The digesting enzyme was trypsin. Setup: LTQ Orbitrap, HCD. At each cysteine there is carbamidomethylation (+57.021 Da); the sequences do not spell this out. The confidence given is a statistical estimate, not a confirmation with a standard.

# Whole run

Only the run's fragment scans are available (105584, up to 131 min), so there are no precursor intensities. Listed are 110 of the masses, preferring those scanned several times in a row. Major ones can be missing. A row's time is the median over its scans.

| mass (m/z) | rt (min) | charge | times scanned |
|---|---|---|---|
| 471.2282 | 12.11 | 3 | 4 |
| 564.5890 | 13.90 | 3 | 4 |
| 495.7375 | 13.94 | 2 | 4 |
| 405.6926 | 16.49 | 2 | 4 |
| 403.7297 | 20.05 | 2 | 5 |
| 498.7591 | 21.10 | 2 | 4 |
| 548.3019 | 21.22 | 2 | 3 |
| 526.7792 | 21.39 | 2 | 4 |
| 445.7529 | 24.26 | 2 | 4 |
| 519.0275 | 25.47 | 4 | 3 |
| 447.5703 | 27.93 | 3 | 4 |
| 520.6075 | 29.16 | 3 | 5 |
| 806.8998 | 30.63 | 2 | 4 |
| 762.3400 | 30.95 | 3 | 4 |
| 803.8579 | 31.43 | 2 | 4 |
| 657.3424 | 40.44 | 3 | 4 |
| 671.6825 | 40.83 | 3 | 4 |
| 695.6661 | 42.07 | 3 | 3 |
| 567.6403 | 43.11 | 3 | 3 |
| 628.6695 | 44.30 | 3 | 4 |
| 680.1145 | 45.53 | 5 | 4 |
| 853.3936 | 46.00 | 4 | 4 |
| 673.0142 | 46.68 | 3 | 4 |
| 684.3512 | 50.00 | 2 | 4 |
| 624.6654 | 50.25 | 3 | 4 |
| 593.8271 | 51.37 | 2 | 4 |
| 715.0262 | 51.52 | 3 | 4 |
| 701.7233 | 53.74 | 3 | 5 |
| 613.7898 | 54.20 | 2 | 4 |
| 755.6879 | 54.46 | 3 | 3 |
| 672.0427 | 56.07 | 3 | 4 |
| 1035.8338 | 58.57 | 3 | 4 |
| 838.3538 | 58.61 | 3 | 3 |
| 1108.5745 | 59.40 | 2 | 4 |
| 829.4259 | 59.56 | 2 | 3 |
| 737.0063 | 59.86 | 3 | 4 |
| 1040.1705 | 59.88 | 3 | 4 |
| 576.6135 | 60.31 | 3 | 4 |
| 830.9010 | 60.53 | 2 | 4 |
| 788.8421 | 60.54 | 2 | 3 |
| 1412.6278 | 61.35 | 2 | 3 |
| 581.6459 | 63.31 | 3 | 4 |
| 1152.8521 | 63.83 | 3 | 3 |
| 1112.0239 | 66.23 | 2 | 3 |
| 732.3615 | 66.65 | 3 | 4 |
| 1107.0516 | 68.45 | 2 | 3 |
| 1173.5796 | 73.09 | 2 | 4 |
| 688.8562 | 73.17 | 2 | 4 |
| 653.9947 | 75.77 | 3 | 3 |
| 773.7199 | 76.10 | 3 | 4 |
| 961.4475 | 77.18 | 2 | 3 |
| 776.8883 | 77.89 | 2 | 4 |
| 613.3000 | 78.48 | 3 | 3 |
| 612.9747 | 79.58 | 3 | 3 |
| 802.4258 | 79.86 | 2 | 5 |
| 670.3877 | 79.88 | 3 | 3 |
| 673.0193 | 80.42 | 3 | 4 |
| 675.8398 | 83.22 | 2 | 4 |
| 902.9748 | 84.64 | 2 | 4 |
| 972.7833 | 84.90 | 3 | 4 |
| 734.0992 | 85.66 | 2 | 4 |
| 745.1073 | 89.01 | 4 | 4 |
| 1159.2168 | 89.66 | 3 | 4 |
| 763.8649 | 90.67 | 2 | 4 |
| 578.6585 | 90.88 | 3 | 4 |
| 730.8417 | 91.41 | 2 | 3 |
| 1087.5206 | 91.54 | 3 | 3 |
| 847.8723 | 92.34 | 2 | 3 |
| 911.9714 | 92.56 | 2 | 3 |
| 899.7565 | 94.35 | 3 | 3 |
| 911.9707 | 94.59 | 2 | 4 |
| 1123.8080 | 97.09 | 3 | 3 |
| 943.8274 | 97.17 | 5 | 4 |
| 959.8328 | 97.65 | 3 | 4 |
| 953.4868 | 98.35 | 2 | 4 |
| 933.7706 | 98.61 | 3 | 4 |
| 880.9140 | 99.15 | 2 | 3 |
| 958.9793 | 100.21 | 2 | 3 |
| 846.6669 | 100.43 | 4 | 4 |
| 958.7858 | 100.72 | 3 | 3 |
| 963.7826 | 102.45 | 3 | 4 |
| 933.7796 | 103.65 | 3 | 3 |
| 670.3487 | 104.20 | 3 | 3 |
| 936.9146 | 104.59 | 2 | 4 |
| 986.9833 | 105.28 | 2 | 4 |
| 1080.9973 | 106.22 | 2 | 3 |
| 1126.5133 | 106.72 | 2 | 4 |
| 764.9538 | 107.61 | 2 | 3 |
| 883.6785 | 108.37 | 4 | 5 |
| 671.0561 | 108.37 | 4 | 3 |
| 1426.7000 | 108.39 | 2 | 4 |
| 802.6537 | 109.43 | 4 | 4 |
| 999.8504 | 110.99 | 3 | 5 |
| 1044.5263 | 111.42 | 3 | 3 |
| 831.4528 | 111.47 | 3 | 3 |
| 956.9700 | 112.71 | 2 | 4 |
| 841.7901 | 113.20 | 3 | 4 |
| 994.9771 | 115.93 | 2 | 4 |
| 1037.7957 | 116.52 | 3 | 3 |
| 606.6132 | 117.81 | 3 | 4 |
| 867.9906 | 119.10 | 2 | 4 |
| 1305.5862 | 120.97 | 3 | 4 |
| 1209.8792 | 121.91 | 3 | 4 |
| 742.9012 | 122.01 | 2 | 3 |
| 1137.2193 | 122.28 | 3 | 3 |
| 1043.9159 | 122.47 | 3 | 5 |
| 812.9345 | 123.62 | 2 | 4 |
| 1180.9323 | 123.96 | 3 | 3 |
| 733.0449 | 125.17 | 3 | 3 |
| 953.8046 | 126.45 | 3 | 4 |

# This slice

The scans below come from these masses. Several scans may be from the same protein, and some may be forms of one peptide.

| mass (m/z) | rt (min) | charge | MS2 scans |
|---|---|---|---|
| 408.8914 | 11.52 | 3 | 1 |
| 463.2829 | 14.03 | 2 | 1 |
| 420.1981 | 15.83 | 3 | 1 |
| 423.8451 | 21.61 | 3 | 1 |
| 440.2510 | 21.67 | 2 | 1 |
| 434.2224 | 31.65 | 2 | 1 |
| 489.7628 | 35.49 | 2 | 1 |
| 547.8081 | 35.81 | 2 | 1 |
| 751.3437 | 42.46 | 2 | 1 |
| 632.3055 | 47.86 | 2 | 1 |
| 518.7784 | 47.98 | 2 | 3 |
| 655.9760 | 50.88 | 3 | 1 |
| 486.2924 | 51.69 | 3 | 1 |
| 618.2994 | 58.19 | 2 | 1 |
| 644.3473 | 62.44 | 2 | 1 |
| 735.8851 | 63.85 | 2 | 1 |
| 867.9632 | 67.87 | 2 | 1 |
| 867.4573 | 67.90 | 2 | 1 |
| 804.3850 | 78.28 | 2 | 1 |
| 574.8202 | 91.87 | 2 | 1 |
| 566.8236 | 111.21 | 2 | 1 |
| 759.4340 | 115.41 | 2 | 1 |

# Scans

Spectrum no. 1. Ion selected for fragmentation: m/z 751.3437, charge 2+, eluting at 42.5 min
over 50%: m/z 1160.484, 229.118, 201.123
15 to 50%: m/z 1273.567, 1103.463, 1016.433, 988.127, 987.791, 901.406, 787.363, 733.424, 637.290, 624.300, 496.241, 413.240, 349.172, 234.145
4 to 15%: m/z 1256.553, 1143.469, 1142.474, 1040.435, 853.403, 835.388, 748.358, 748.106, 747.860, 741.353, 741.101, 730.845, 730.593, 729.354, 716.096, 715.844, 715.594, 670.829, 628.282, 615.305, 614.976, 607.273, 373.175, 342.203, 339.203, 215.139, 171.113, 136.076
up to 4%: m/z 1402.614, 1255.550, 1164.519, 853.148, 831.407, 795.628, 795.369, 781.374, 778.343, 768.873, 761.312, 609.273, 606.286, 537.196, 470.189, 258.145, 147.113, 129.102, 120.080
Candidate sequences: {"VELGSDNYQFDSK": "high"}
Labelled peaks:
120.080	imm F
129.102	y1-H2O
136.076	imm Y
147.113	y1
171.113	internal-LG
201.123	a2
229.118	b2
234.145	y2
258.145	internal-LGS
342.203	b3
349.172	y3
373.175	internal-LGSD
496.241	y4
606.286	y5-H2O
607.273	y5-NH3
624.300	y5
628.282	y11-H2O 2+
637.290	y11 2+
787.363	y6
901.406	y7
1016.433	y8
1103.463	y9
1142.474	y10-H2O
1143.469	y10-NH3
1160.484	y10
1255.550	y11-H2O
1256.553	y11-NH3
1273.567	y11
1402.614	y12

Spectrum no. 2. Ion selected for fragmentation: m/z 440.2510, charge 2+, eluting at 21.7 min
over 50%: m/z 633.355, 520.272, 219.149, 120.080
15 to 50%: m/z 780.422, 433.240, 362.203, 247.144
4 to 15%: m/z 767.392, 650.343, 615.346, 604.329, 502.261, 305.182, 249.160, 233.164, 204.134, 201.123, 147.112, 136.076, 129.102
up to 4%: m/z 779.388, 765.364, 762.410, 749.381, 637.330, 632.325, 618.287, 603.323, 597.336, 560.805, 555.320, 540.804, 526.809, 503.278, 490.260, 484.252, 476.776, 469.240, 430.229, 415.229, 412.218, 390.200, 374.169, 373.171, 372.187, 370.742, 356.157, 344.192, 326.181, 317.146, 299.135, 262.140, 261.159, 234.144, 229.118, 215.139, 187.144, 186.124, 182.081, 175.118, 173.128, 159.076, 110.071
Candidate sequences: {"VFLSAGTGK": "high"}
Labelled peaks:
120.080	imm F
129.102	y1-H2O
147.112	y1
159.076	internal-SA
173.128	internal-LS-CO
186.124	y2-H2O
201.123	internal-LS
204.134	y2
219.149	a2
233.164	internal-FL-CO
247.144	b2
261.159	internal-FL
305.182	y3
317.146	internal-SAGT
344.192	y4-H2O
362.203	y4
415.229	y5-H2O
433.240	y5
502.261	y6-H2O
520.272	y6
615.346	y7-H2O
633.355	y7
762.410	y8-H2O
780.422	y8

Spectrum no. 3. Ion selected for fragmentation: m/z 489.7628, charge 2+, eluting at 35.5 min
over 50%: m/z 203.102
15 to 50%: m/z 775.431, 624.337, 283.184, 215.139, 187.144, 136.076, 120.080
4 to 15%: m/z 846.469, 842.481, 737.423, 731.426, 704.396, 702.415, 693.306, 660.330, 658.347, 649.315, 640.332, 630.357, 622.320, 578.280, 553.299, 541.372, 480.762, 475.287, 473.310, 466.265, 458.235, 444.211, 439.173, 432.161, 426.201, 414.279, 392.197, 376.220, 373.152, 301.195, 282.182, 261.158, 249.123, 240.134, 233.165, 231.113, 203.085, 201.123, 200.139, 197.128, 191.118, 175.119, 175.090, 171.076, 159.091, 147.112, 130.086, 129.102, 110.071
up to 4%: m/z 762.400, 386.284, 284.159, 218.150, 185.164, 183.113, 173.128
Candidate sequences: {"MAASLESLR at M+1": "low", "SIISETSNK": "very low"}
Labelled peaks for the first candidate:
175.090	a2
175.119	y1
203.085	b2
704.396	y6
775.431	y7
846.469	y8

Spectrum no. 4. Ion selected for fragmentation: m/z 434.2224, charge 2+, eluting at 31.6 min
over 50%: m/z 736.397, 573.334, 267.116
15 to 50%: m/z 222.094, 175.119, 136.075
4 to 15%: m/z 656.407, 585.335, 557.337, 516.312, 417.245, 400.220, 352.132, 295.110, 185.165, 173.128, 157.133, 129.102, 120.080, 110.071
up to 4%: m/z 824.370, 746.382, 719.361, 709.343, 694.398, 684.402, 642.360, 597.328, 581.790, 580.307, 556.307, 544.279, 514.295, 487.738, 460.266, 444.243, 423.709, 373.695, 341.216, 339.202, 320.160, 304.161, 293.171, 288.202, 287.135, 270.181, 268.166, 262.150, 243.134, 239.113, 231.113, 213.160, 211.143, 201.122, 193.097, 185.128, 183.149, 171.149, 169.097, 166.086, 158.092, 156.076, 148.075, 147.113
Candidate sequences: {"MYGVLER": "high"}
Labelled peaks:
136.075	imm Y
158.092	y1-NH3
175.119	y1
185.165	internal-VL-CO
213.160	internal-VL
243.134	internal-LE
267.116	a2
270.181	internal-GVL
287.135	y2-NH3
295.110	b2
304.161	y2
320.160	internal-YGV
352.132	b3
400.220	y3-NH3
417.245	y3
516.312	y4
556.307	y5-NH3
573.334	y5
736.397	y6

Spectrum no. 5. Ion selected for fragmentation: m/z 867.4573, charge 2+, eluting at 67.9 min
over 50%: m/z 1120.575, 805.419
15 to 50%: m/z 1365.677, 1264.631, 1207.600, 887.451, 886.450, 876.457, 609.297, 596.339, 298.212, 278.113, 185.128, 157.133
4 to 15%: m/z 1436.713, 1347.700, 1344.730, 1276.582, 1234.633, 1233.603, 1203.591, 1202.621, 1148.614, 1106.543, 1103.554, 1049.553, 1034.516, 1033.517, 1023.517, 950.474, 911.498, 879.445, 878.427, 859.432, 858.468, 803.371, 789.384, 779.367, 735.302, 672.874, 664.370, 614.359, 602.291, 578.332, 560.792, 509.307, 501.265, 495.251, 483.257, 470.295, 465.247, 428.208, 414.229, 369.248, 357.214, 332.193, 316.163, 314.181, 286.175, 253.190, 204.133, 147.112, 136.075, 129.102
Candidate sequences: {"ALIATGSPFAPVNYQGK": "fairly high"}
Labelled peaks:
129.102	y1-H2O
136.075	imm Y
147.112	y1
157.133	a2
185.128	b2
204.133	y2
278.113	internal-NY
286.175	internal-IAT
298.212	b3
314.181	y3-H2O
316.163	internal-PFA
332.193	y3
369.248	b4
470.295	b5
495.251	y4
509.307	b6-H2O
560.792	y10 2+
596.339	b7-H2O
602.291	internal-PVNYQ
609.297	y5
805.419	y7
858.468	b9
859.432	y8-NH3
876.457	y8
911.498	b10-H2O
1023.517	y9
1103.554	y10-NH3
1120.575	y10
1207.600	y11
1264.631	y12
1365.677	y13
1436.713	y14

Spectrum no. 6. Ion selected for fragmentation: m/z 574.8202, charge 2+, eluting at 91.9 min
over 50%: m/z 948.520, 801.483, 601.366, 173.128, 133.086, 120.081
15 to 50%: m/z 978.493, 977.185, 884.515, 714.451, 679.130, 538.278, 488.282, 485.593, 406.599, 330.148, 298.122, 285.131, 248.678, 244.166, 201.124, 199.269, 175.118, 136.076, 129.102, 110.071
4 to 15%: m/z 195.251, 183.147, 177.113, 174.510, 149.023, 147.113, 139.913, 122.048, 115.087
Candidate sequences: {"SLM[Oxidation]SLLELAR": "high"}
Labelled peaks:
173.128	a2
175.118	y1
201.124	b2
330.148	b3-H2O
488.282	y4
601.366	y5
714.451	y6
801.483	y7
884.515	y8-CH4SO
948.520	y8

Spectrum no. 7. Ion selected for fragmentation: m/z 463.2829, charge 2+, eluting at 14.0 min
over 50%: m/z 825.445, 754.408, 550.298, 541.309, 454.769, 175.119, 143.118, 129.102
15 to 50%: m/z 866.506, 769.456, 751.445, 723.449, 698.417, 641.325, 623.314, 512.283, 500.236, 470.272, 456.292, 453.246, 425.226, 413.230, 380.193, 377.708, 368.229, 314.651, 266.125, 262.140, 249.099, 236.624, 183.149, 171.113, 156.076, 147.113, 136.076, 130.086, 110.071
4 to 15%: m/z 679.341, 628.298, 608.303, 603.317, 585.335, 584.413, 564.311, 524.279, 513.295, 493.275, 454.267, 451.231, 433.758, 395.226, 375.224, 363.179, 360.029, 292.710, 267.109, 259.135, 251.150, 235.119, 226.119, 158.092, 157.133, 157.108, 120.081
Candidate sequences: {"RAIEAPLR": "high"}
Labelled peaks:
157.108	y1-H2O
158.092	y1-NH3
175.119	y1
368.229	y3-NH3
453.246	b4-NH3
454.769	p-NH3 2+
456.292	y4
470.272	b4
524.279	b5-NH3
541.309	b5
585.335	y5
698.417	y6
723.449	a7
751.445	b7
769.456	y7
Probably co-isolated: VAIEHLDK, charge 2, m/z 462.76; its peaks: y1 147.113, b2 171.113, y2 262.140, y3 375.224, y4 512.283, b5 550.298, y5 641.325, y6 754.408, y7 825.445

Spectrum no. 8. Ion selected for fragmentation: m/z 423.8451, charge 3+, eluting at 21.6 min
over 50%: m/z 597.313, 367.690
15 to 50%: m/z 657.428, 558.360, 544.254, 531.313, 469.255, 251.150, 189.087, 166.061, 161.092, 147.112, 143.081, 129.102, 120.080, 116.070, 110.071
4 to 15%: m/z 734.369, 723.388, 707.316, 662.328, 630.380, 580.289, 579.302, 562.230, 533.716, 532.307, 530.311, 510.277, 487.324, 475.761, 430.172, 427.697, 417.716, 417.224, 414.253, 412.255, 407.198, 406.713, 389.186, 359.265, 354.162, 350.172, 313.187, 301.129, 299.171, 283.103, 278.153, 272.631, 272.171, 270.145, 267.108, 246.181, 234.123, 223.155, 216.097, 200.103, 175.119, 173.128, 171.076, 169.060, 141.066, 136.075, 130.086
Candidate sequences: {"EGNDFYHEMK": "high"}
Labelled peaks:
110.071	imm H
120.080	imm F
129.102	y1-H2O
130.086	y1-NH3
136.075	imm Y
147.112	y1
169.060	b2-H2O
272.631	y4 2+
278.153	y2
283.103	b3-H2O
354.162	y5 2+
389.186	y3-H2O
407.198	y3
427.697	y6 2+
430.172	internal-YHE
533.716	y8-NH3 2+
544.254	y4
562.230	y9-NH3 2+
707.316	y5
Probably co-isolated: STVAQLVK, charge 2, m/z 423.26; its peaks: b2 189.087, y2 246.181, y3 359.265, y4 487.324, y5 558.360, y6 657.428

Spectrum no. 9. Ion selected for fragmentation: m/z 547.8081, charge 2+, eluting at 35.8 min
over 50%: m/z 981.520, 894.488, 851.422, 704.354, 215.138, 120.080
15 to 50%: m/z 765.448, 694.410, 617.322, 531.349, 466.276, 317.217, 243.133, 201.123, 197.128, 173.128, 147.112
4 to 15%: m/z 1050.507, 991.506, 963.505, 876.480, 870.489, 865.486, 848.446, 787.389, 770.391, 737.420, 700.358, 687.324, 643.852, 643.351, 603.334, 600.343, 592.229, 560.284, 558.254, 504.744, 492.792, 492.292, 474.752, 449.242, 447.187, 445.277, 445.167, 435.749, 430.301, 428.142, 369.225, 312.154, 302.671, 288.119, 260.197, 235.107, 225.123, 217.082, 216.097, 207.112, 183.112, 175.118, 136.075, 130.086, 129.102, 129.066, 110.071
Candidate sequences: {"ISEAYTIAVK": "high"}
Labelled peaks:
129.102	y1-H2O
130.086	y1-NH3
136.075	imm Y
147.112	y1
173.128	a2
183.112	b2-H2O
201.123	b2
288.119	internal-SEA
312.154	b3-H2O
317.217	y3
430.301	y4
531.349	y5
694.410	y6
765.448	y7
876.480	y8-H2O
894.488	y8
963.505	y9-H2O
981.520	y9
Probably co-isolated: KLASQGDSISSQLGPIHPPPR, charge 4, m/z 547.05; its peaks: y1 175.118, y3 369.225, y4 466.276, y5 603.334, b7 700.358, b8 787.389, y8 870.489

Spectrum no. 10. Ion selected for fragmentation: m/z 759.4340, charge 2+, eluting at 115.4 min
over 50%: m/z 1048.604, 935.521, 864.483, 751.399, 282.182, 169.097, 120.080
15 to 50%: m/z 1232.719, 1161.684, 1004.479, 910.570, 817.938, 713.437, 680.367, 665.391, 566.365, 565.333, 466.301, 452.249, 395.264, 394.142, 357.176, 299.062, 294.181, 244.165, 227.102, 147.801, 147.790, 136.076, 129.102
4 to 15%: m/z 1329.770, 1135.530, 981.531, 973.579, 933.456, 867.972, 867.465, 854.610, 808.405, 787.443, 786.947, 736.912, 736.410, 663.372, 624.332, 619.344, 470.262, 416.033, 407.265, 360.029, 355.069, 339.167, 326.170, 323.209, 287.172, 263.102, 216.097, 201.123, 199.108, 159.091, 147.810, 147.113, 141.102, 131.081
Candidate sequences: {"STPAILALADGTIFK": "high"}
Labelled peaks:
120.080	imm F
129.102	y1-H2O
141.102	internal-PA-CO
147.113	y1
169.097	internal-PA
199.108	internal-TP
282.182	internal-PAI
294.181	y2
339.167	b4-H2O
357.176	b4
395.264	internal-PAIL
407.265	y3
452.249	b5-H2O
466.301	internal-PAILA
470.262	b5
565.333	y5
665.391	y13 2+
680.367	y6
751.399	y7
864.483	y8
935.521	y9
1048.604	y10
1161.684	y11
1232.719	y12
1329.770	y13

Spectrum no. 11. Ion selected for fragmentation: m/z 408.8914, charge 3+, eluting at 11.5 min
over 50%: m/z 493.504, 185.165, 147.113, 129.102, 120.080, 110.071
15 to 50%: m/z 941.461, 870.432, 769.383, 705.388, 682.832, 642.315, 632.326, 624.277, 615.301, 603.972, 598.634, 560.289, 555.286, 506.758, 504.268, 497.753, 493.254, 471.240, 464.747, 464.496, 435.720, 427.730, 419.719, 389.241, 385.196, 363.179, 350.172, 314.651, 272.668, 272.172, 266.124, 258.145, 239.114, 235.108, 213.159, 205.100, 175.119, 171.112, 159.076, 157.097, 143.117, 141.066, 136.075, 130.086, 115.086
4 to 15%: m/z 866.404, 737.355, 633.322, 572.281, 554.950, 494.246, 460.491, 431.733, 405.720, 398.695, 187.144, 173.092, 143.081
Candidate sequences: {"IVAATHQDLEK": "high"}
Labelled peaks:
110.071	imm H
129.102	y1-H2O
130.086	y1-NH3
147.113	y1
185.165	a2
213.159	b2
258.145	y2-H2O
385.196	y6 2+
389.241	y3
435.720	y7 2+
471.240	y8 2+
497.753	y9-H2O 2+
504.268	y4
506.758	y9 2+
615.301	y5-NH3
632.326	y5
769.383	y6
870.432	y7
941.461	y8

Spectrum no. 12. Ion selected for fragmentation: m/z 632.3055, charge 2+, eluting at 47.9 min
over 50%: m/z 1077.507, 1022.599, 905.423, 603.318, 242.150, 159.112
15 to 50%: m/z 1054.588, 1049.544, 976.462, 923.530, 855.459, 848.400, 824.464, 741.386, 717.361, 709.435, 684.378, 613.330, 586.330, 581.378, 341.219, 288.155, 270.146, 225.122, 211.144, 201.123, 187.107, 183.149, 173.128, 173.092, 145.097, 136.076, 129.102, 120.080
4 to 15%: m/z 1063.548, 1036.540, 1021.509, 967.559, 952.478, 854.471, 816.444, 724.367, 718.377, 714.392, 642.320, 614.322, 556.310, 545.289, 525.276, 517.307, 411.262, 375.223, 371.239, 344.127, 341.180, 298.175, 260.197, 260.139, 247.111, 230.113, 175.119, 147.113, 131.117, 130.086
Candidate sequences: {"SVTAGMNPMDLK": "high"}
Labelled peaks:
129.102	y1-H2O
130.086	y1-NH3
147.113	y1
159.112	a2
187.107	b2
230.113	internal-TAG
260.197	y2
270.146	b3-H2O
288.155	b3
341.180	b4-H2O
344.127	internal-PMD
375.223	y3
603.318	y5
717.361	y6
848.400	y7
905.423	y8
976.462	y9
1077.507	y10
Probably co-isolated: LQVVDQPLPVR, charge 2, m/z 632.37; its peaks: y1 175.119, b2 242.150, b3 341.219, y3 371.239, y5 581.378, y6 709.435, y7 824.464, y8 923.530, y9 1022.599

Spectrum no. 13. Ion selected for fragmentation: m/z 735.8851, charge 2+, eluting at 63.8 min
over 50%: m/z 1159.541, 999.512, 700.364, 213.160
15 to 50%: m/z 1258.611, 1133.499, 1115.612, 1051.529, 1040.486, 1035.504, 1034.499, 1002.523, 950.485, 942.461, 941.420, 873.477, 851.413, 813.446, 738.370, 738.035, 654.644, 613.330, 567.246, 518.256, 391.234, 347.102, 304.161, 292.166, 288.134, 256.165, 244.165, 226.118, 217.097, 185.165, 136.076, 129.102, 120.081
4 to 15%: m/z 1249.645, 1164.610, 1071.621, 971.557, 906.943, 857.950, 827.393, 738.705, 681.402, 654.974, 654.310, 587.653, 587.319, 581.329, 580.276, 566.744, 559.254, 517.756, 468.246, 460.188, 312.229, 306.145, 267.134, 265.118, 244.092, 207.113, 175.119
Candidate sequences: {"VLVCGELPAIDER": "high"}
Labelled peaks:
175.119	y1
185.165	a2
213.160	b2
304.161	y2
312.229	b3
347.102	internal-CGE
460.188	internal-CGEL
580.276	y10 2+
700.364	y6
813.446	y7
999.512	y9
1159.541	y10
1258.611	y11

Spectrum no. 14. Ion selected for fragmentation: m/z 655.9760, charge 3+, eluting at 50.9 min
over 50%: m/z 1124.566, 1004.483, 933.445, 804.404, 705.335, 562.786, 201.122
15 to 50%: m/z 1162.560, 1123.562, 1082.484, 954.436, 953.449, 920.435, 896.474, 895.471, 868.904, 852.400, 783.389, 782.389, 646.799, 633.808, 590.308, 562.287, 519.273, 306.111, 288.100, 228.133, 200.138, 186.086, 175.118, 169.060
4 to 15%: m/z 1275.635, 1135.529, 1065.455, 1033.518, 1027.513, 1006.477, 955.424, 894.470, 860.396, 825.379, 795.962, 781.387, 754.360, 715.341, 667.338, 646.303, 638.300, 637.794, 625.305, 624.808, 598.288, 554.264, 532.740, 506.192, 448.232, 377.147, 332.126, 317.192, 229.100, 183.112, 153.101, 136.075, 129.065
Candidate sequences: {"DIDNTMIELDGTENKEK at M+1": "medium"}
Labelled peaks:
201.122	a2
754.360	y13 2+
860.396	y15-NH3 2+
868.904	y15 2+
920.435	y8
1033.518	y9
1162.560	y10
1275.635	y11

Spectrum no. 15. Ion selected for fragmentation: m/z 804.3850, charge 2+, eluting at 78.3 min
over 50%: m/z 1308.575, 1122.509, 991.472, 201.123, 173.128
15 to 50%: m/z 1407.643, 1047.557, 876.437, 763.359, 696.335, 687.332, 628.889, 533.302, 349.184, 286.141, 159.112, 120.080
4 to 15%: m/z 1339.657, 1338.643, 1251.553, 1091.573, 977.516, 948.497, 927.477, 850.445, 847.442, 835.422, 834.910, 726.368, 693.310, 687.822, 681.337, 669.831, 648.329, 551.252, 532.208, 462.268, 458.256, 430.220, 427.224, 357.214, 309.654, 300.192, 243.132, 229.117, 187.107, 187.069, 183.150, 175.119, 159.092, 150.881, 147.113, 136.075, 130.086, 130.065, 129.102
Candidate sequences: {"SIVGEMDLDDALSSR": "high"}
Labelled peaks:
173.128	a2
175.119	y1
201.123	b2
229.117	internal-DL
286.141	internal-VGE
300.192	b3
349.184	y3
357.214	b4
462.268	y4
533.302	y5
648.329	y6
763.359	y7
876.437	y8
991.472	y9
1122.509	y10
1251.553	y11
1308.575	y12
1407.643	y13

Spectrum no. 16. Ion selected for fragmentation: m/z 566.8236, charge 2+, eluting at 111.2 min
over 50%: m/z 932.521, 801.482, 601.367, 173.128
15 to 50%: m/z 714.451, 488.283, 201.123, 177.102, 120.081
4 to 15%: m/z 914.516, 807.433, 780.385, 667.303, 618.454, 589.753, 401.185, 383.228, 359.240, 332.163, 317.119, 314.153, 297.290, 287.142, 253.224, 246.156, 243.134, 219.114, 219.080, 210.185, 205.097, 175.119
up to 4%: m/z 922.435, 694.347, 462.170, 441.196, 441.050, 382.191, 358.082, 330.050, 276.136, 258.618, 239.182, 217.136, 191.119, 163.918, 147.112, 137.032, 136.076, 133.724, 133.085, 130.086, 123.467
Against scan 6, this peptide measures about 15.99 Da lighter. Recurring here: that scan's b2, y1, y4, y5, y6 and y7. Shifted by that mass: scan 6's y8 to 932.521.
Candidate sequences: {"SLMSLLELAR": "high"}
Labelled peaks:
173.128	a2
175.119	y1
201.123	b2
219.080	internal-MS
243.134	internal-LE
246.156	y2
314.153	b3-H2O
332.163	b3
359.240	y3
401.185	b4-H2O
488.283	y4
601.367	y5
714.451	y6
801.482	y7
914.516	y8-H2O
932.521	y8

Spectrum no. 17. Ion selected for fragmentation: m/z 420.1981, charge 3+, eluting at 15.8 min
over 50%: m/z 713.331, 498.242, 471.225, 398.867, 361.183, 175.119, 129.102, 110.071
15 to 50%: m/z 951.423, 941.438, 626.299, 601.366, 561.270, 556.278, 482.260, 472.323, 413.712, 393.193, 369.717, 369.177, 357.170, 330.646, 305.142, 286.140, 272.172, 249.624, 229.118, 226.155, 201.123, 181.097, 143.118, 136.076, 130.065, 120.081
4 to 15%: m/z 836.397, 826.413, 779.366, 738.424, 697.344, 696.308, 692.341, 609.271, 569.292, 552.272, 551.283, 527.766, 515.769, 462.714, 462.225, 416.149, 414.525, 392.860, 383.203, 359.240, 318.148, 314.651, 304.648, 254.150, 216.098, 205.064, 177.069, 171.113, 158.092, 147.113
Candidate sequences: {"M[Oxidation]GLDLSQHGER": "high"}
Labelled peaks:
110.071	imm H
143.118	internal-GL-CO
158.092	y1-NH3
171.113	internal-GL
175.119	y1
177.069	a2
181.097	y3 2+
201.123	internal-LS
205.064	b2
216.098	internal-SQ
229.118	internal-LD
249.624	y4 2+
254.150	b3-CH4SO
286.140	internal-GLD
304.648	y5-H2O 2+
305.142	y5-NH3 2+
318.148	b3
357.170	y6 2+
361.183	y3
369.177	b4-CH4SO
398.867	p-CH4SO 3+
413.712	y7 2+
414.525	p-NH3 3+
462.714	y8-NH3 2+
471.225	y8 2+
482.260	b5-CH4SO
498.242	y4
527.766	y9 2+
556.278	y10 2+
569.292	b6-CH4SO
609.271	y5-NH3
626.299	y5
696.308	y6-NH3
713.331	y6
826.413	y7
941.438	y8

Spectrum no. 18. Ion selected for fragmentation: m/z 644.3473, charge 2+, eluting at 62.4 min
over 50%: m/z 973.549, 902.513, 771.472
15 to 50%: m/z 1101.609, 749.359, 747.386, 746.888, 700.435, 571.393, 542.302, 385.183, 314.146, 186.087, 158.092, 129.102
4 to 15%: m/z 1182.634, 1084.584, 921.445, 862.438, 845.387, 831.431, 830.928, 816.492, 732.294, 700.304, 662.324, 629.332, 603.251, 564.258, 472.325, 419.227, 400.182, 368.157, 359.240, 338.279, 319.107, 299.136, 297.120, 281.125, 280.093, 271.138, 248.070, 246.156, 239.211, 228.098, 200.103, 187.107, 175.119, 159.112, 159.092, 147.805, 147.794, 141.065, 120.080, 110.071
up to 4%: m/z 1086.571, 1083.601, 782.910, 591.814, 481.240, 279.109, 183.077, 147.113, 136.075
Candidate sequences: {"NAQAMAEVLIAR at M+1": "high"}
Labelled peaks:
158.092	a2
175.119	y1
186.087	b2
200.103	internal-AQ
246.156	y2
271.138	internal-AQA
297.120	b3-NH3
314.146	b3
359.240	y3
368.157	b4-NH3
385.183	b4
472.325	y4
542.302	y10-H2O 2+
571.393	y5
700.435	y6
771.472	y7
902.513	y8
973.549	y9
1083.601	y10-H2O
1084.584	y10-NH3
1101.609	y10

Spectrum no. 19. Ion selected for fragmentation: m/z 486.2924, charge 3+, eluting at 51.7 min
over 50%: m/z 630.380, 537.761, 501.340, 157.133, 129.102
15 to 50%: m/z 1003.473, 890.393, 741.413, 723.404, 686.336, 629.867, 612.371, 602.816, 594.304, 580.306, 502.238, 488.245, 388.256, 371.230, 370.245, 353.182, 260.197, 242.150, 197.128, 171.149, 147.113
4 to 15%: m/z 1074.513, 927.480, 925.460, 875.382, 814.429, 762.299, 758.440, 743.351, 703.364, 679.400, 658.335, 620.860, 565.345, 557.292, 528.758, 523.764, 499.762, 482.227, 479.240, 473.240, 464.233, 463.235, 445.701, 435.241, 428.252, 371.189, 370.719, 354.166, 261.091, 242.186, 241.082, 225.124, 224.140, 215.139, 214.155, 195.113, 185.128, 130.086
Candidate sequences: {"VVEGETLKVELLK": "fairly high"}
Labelled peaks:
129.102	y1-H2O
130.086	y1-NH3
147.113	y1
171.149	a2
242.186	y2-H2O
260.197	y2
565.345	y10 2+
620.860	y11-H2O 2+
629.867	y11 2+
679.400	y12 2+

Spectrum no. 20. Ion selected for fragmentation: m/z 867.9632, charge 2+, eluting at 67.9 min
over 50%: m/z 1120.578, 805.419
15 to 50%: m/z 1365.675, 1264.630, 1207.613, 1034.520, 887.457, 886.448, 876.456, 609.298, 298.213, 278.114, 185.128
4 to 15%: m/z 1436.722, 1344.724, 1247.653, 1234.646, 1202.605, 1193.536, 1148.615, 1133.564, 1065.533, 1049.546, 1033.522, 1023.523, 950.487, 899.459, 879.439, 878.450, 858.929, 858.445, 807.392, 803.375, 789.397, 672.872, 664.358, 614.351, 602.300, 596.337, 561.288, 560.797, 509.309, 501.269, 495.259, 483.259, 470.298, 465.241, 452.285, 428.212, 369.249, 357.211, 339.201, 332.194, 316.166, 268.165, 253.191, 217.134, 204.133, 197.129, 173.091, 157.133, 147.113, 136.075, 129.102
Candidate sequences: {"ALIATGSPFAPVNYQGK at M+1": "high"}
Labelled peaks:
129.102	y1-H2O
136.075	imm Y
147.113	y1
157.133	a2
173.091	internal-AT
185.128	b2
197.129	internal-PV
204.133	y2
268.165	internal-APV
278.114	internal-NY
298.213	b3
316.166	internal-PFA
332.194	y3
369.249	b4
452.285	b5-H2O
470.298	b5
495.259	y4
509.309	b6-H2O
560.797	y10 2+
596.337	b7-H2O
609.298	y5
614.351	b7
805.419	y7
876.456	y8
1023.523	y9
1120.578	y10
1207.613	y11
1264.630	y12
1365.675	y13
1436.722	y14

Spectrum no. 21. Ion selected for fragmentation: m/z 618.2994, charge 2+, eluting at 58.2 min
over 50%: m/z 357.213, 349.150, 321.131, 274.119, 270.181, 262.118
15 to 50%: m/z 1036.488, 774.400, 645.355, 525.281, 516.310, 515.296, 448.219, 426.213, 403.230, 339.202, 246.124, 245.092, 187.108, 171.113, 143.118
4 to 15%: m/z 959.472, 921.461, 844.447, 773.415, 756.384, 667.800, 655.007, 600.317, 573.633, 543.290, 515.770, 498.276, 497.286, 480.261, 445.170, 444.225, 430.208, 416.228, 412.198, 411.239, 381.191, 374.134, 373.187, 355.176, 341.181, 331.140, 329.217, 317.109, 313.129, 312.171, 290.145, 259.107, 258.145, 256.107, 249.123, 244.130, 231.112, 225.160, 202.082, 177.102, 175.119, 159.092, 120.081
Candidate sequences: {"EFDAQEIIDR": "high"}
Labelled peaks:
120.081	imm F
175.119	y1
249.123	a2
259.107	b2-H2O
290.145	y2
374.134	b3-H2O
403.230	y3
445.170	b4-H2O
516.310	y4
645.355	y5
756.384	y6-NH3
773.415	y6
844.447	y7
959.472	y8

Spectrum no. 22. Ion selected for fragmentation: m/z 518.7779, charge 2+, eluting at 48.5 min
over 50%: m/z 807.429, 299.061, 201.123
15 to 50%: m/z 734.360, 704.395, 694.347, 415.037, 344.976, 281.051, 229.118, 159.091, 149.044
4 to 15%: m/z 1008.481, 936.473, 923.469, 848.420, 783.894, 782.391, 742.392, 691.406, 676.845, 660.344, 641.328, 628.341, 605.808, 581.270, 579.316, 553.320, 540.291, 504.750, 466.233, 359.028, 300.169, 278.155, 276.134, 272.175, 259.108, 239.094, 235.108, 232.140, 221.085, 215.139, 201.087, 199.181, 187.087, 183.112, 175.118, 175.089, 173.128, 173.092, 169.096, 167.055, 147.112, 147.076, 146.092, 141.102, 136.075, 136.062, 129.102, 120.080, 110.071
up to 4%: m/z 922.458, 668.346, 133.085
Candidate sequences: {"VEIDLSTMK at M+1": "fairly high"}
Labelled peaks:
129.102	y1-H2O
147.112	y1
201.123	a2
229.118	b2
278.155	y2
466.233	y4
579.316	y5
694.347	y6
807.429	y7
936.473	y8

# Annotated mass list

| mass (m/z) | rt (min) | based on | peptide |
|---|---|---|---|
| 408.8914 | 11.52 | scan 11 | IVAATHQDLEK |
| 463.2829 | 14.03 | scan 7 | RAIEAPLR |
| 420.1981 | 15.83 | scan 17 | M[Oxidation]GLDLSQHGER |
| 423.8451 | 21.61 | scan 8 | EGNDFYHEMK |
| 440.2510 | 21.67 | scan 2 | VFLSAGTGK |
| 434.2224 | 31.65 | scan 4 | MYGVLER |
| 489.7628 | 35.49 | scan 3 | MAASLESLR at M+1 (uncertain) |
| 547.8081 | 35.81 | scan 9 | ISEAYTIAVK |
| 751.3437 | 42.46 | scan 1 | VELGSDNYQFDSK |
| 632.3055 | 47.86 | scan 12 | SVTAGMNPMDLK |
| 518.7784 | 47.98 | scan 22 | VEIDLSTMK at M+1 |
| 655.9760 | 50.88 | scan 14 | DIDNTMIELDGTENKEK at M+1 (uncertain) |
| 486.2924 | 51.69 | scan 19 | VVEGETLKVELLK |
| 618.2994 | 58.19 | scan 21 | EFDAQEIIDR |
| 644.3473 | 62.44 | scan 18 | NAQAMAEVLIAR at M+1 |
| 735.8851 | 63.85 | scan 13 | VLVCGELPAIDER |
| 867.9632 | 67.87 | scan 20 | ALIATGSPFAPVNYQGK at M+1 |
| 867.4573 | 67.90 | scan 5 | ALIATGSPFAPVNYQGK |
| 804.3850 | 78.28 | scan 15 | SIVGEMDLDDALSSR |
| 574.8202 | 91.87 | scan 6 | SLM[Oxidation]SLLELAR |
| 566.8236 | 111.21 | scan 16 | SLMSLLELAR |
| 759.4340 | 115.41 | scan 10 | STPAILALADGTIFK |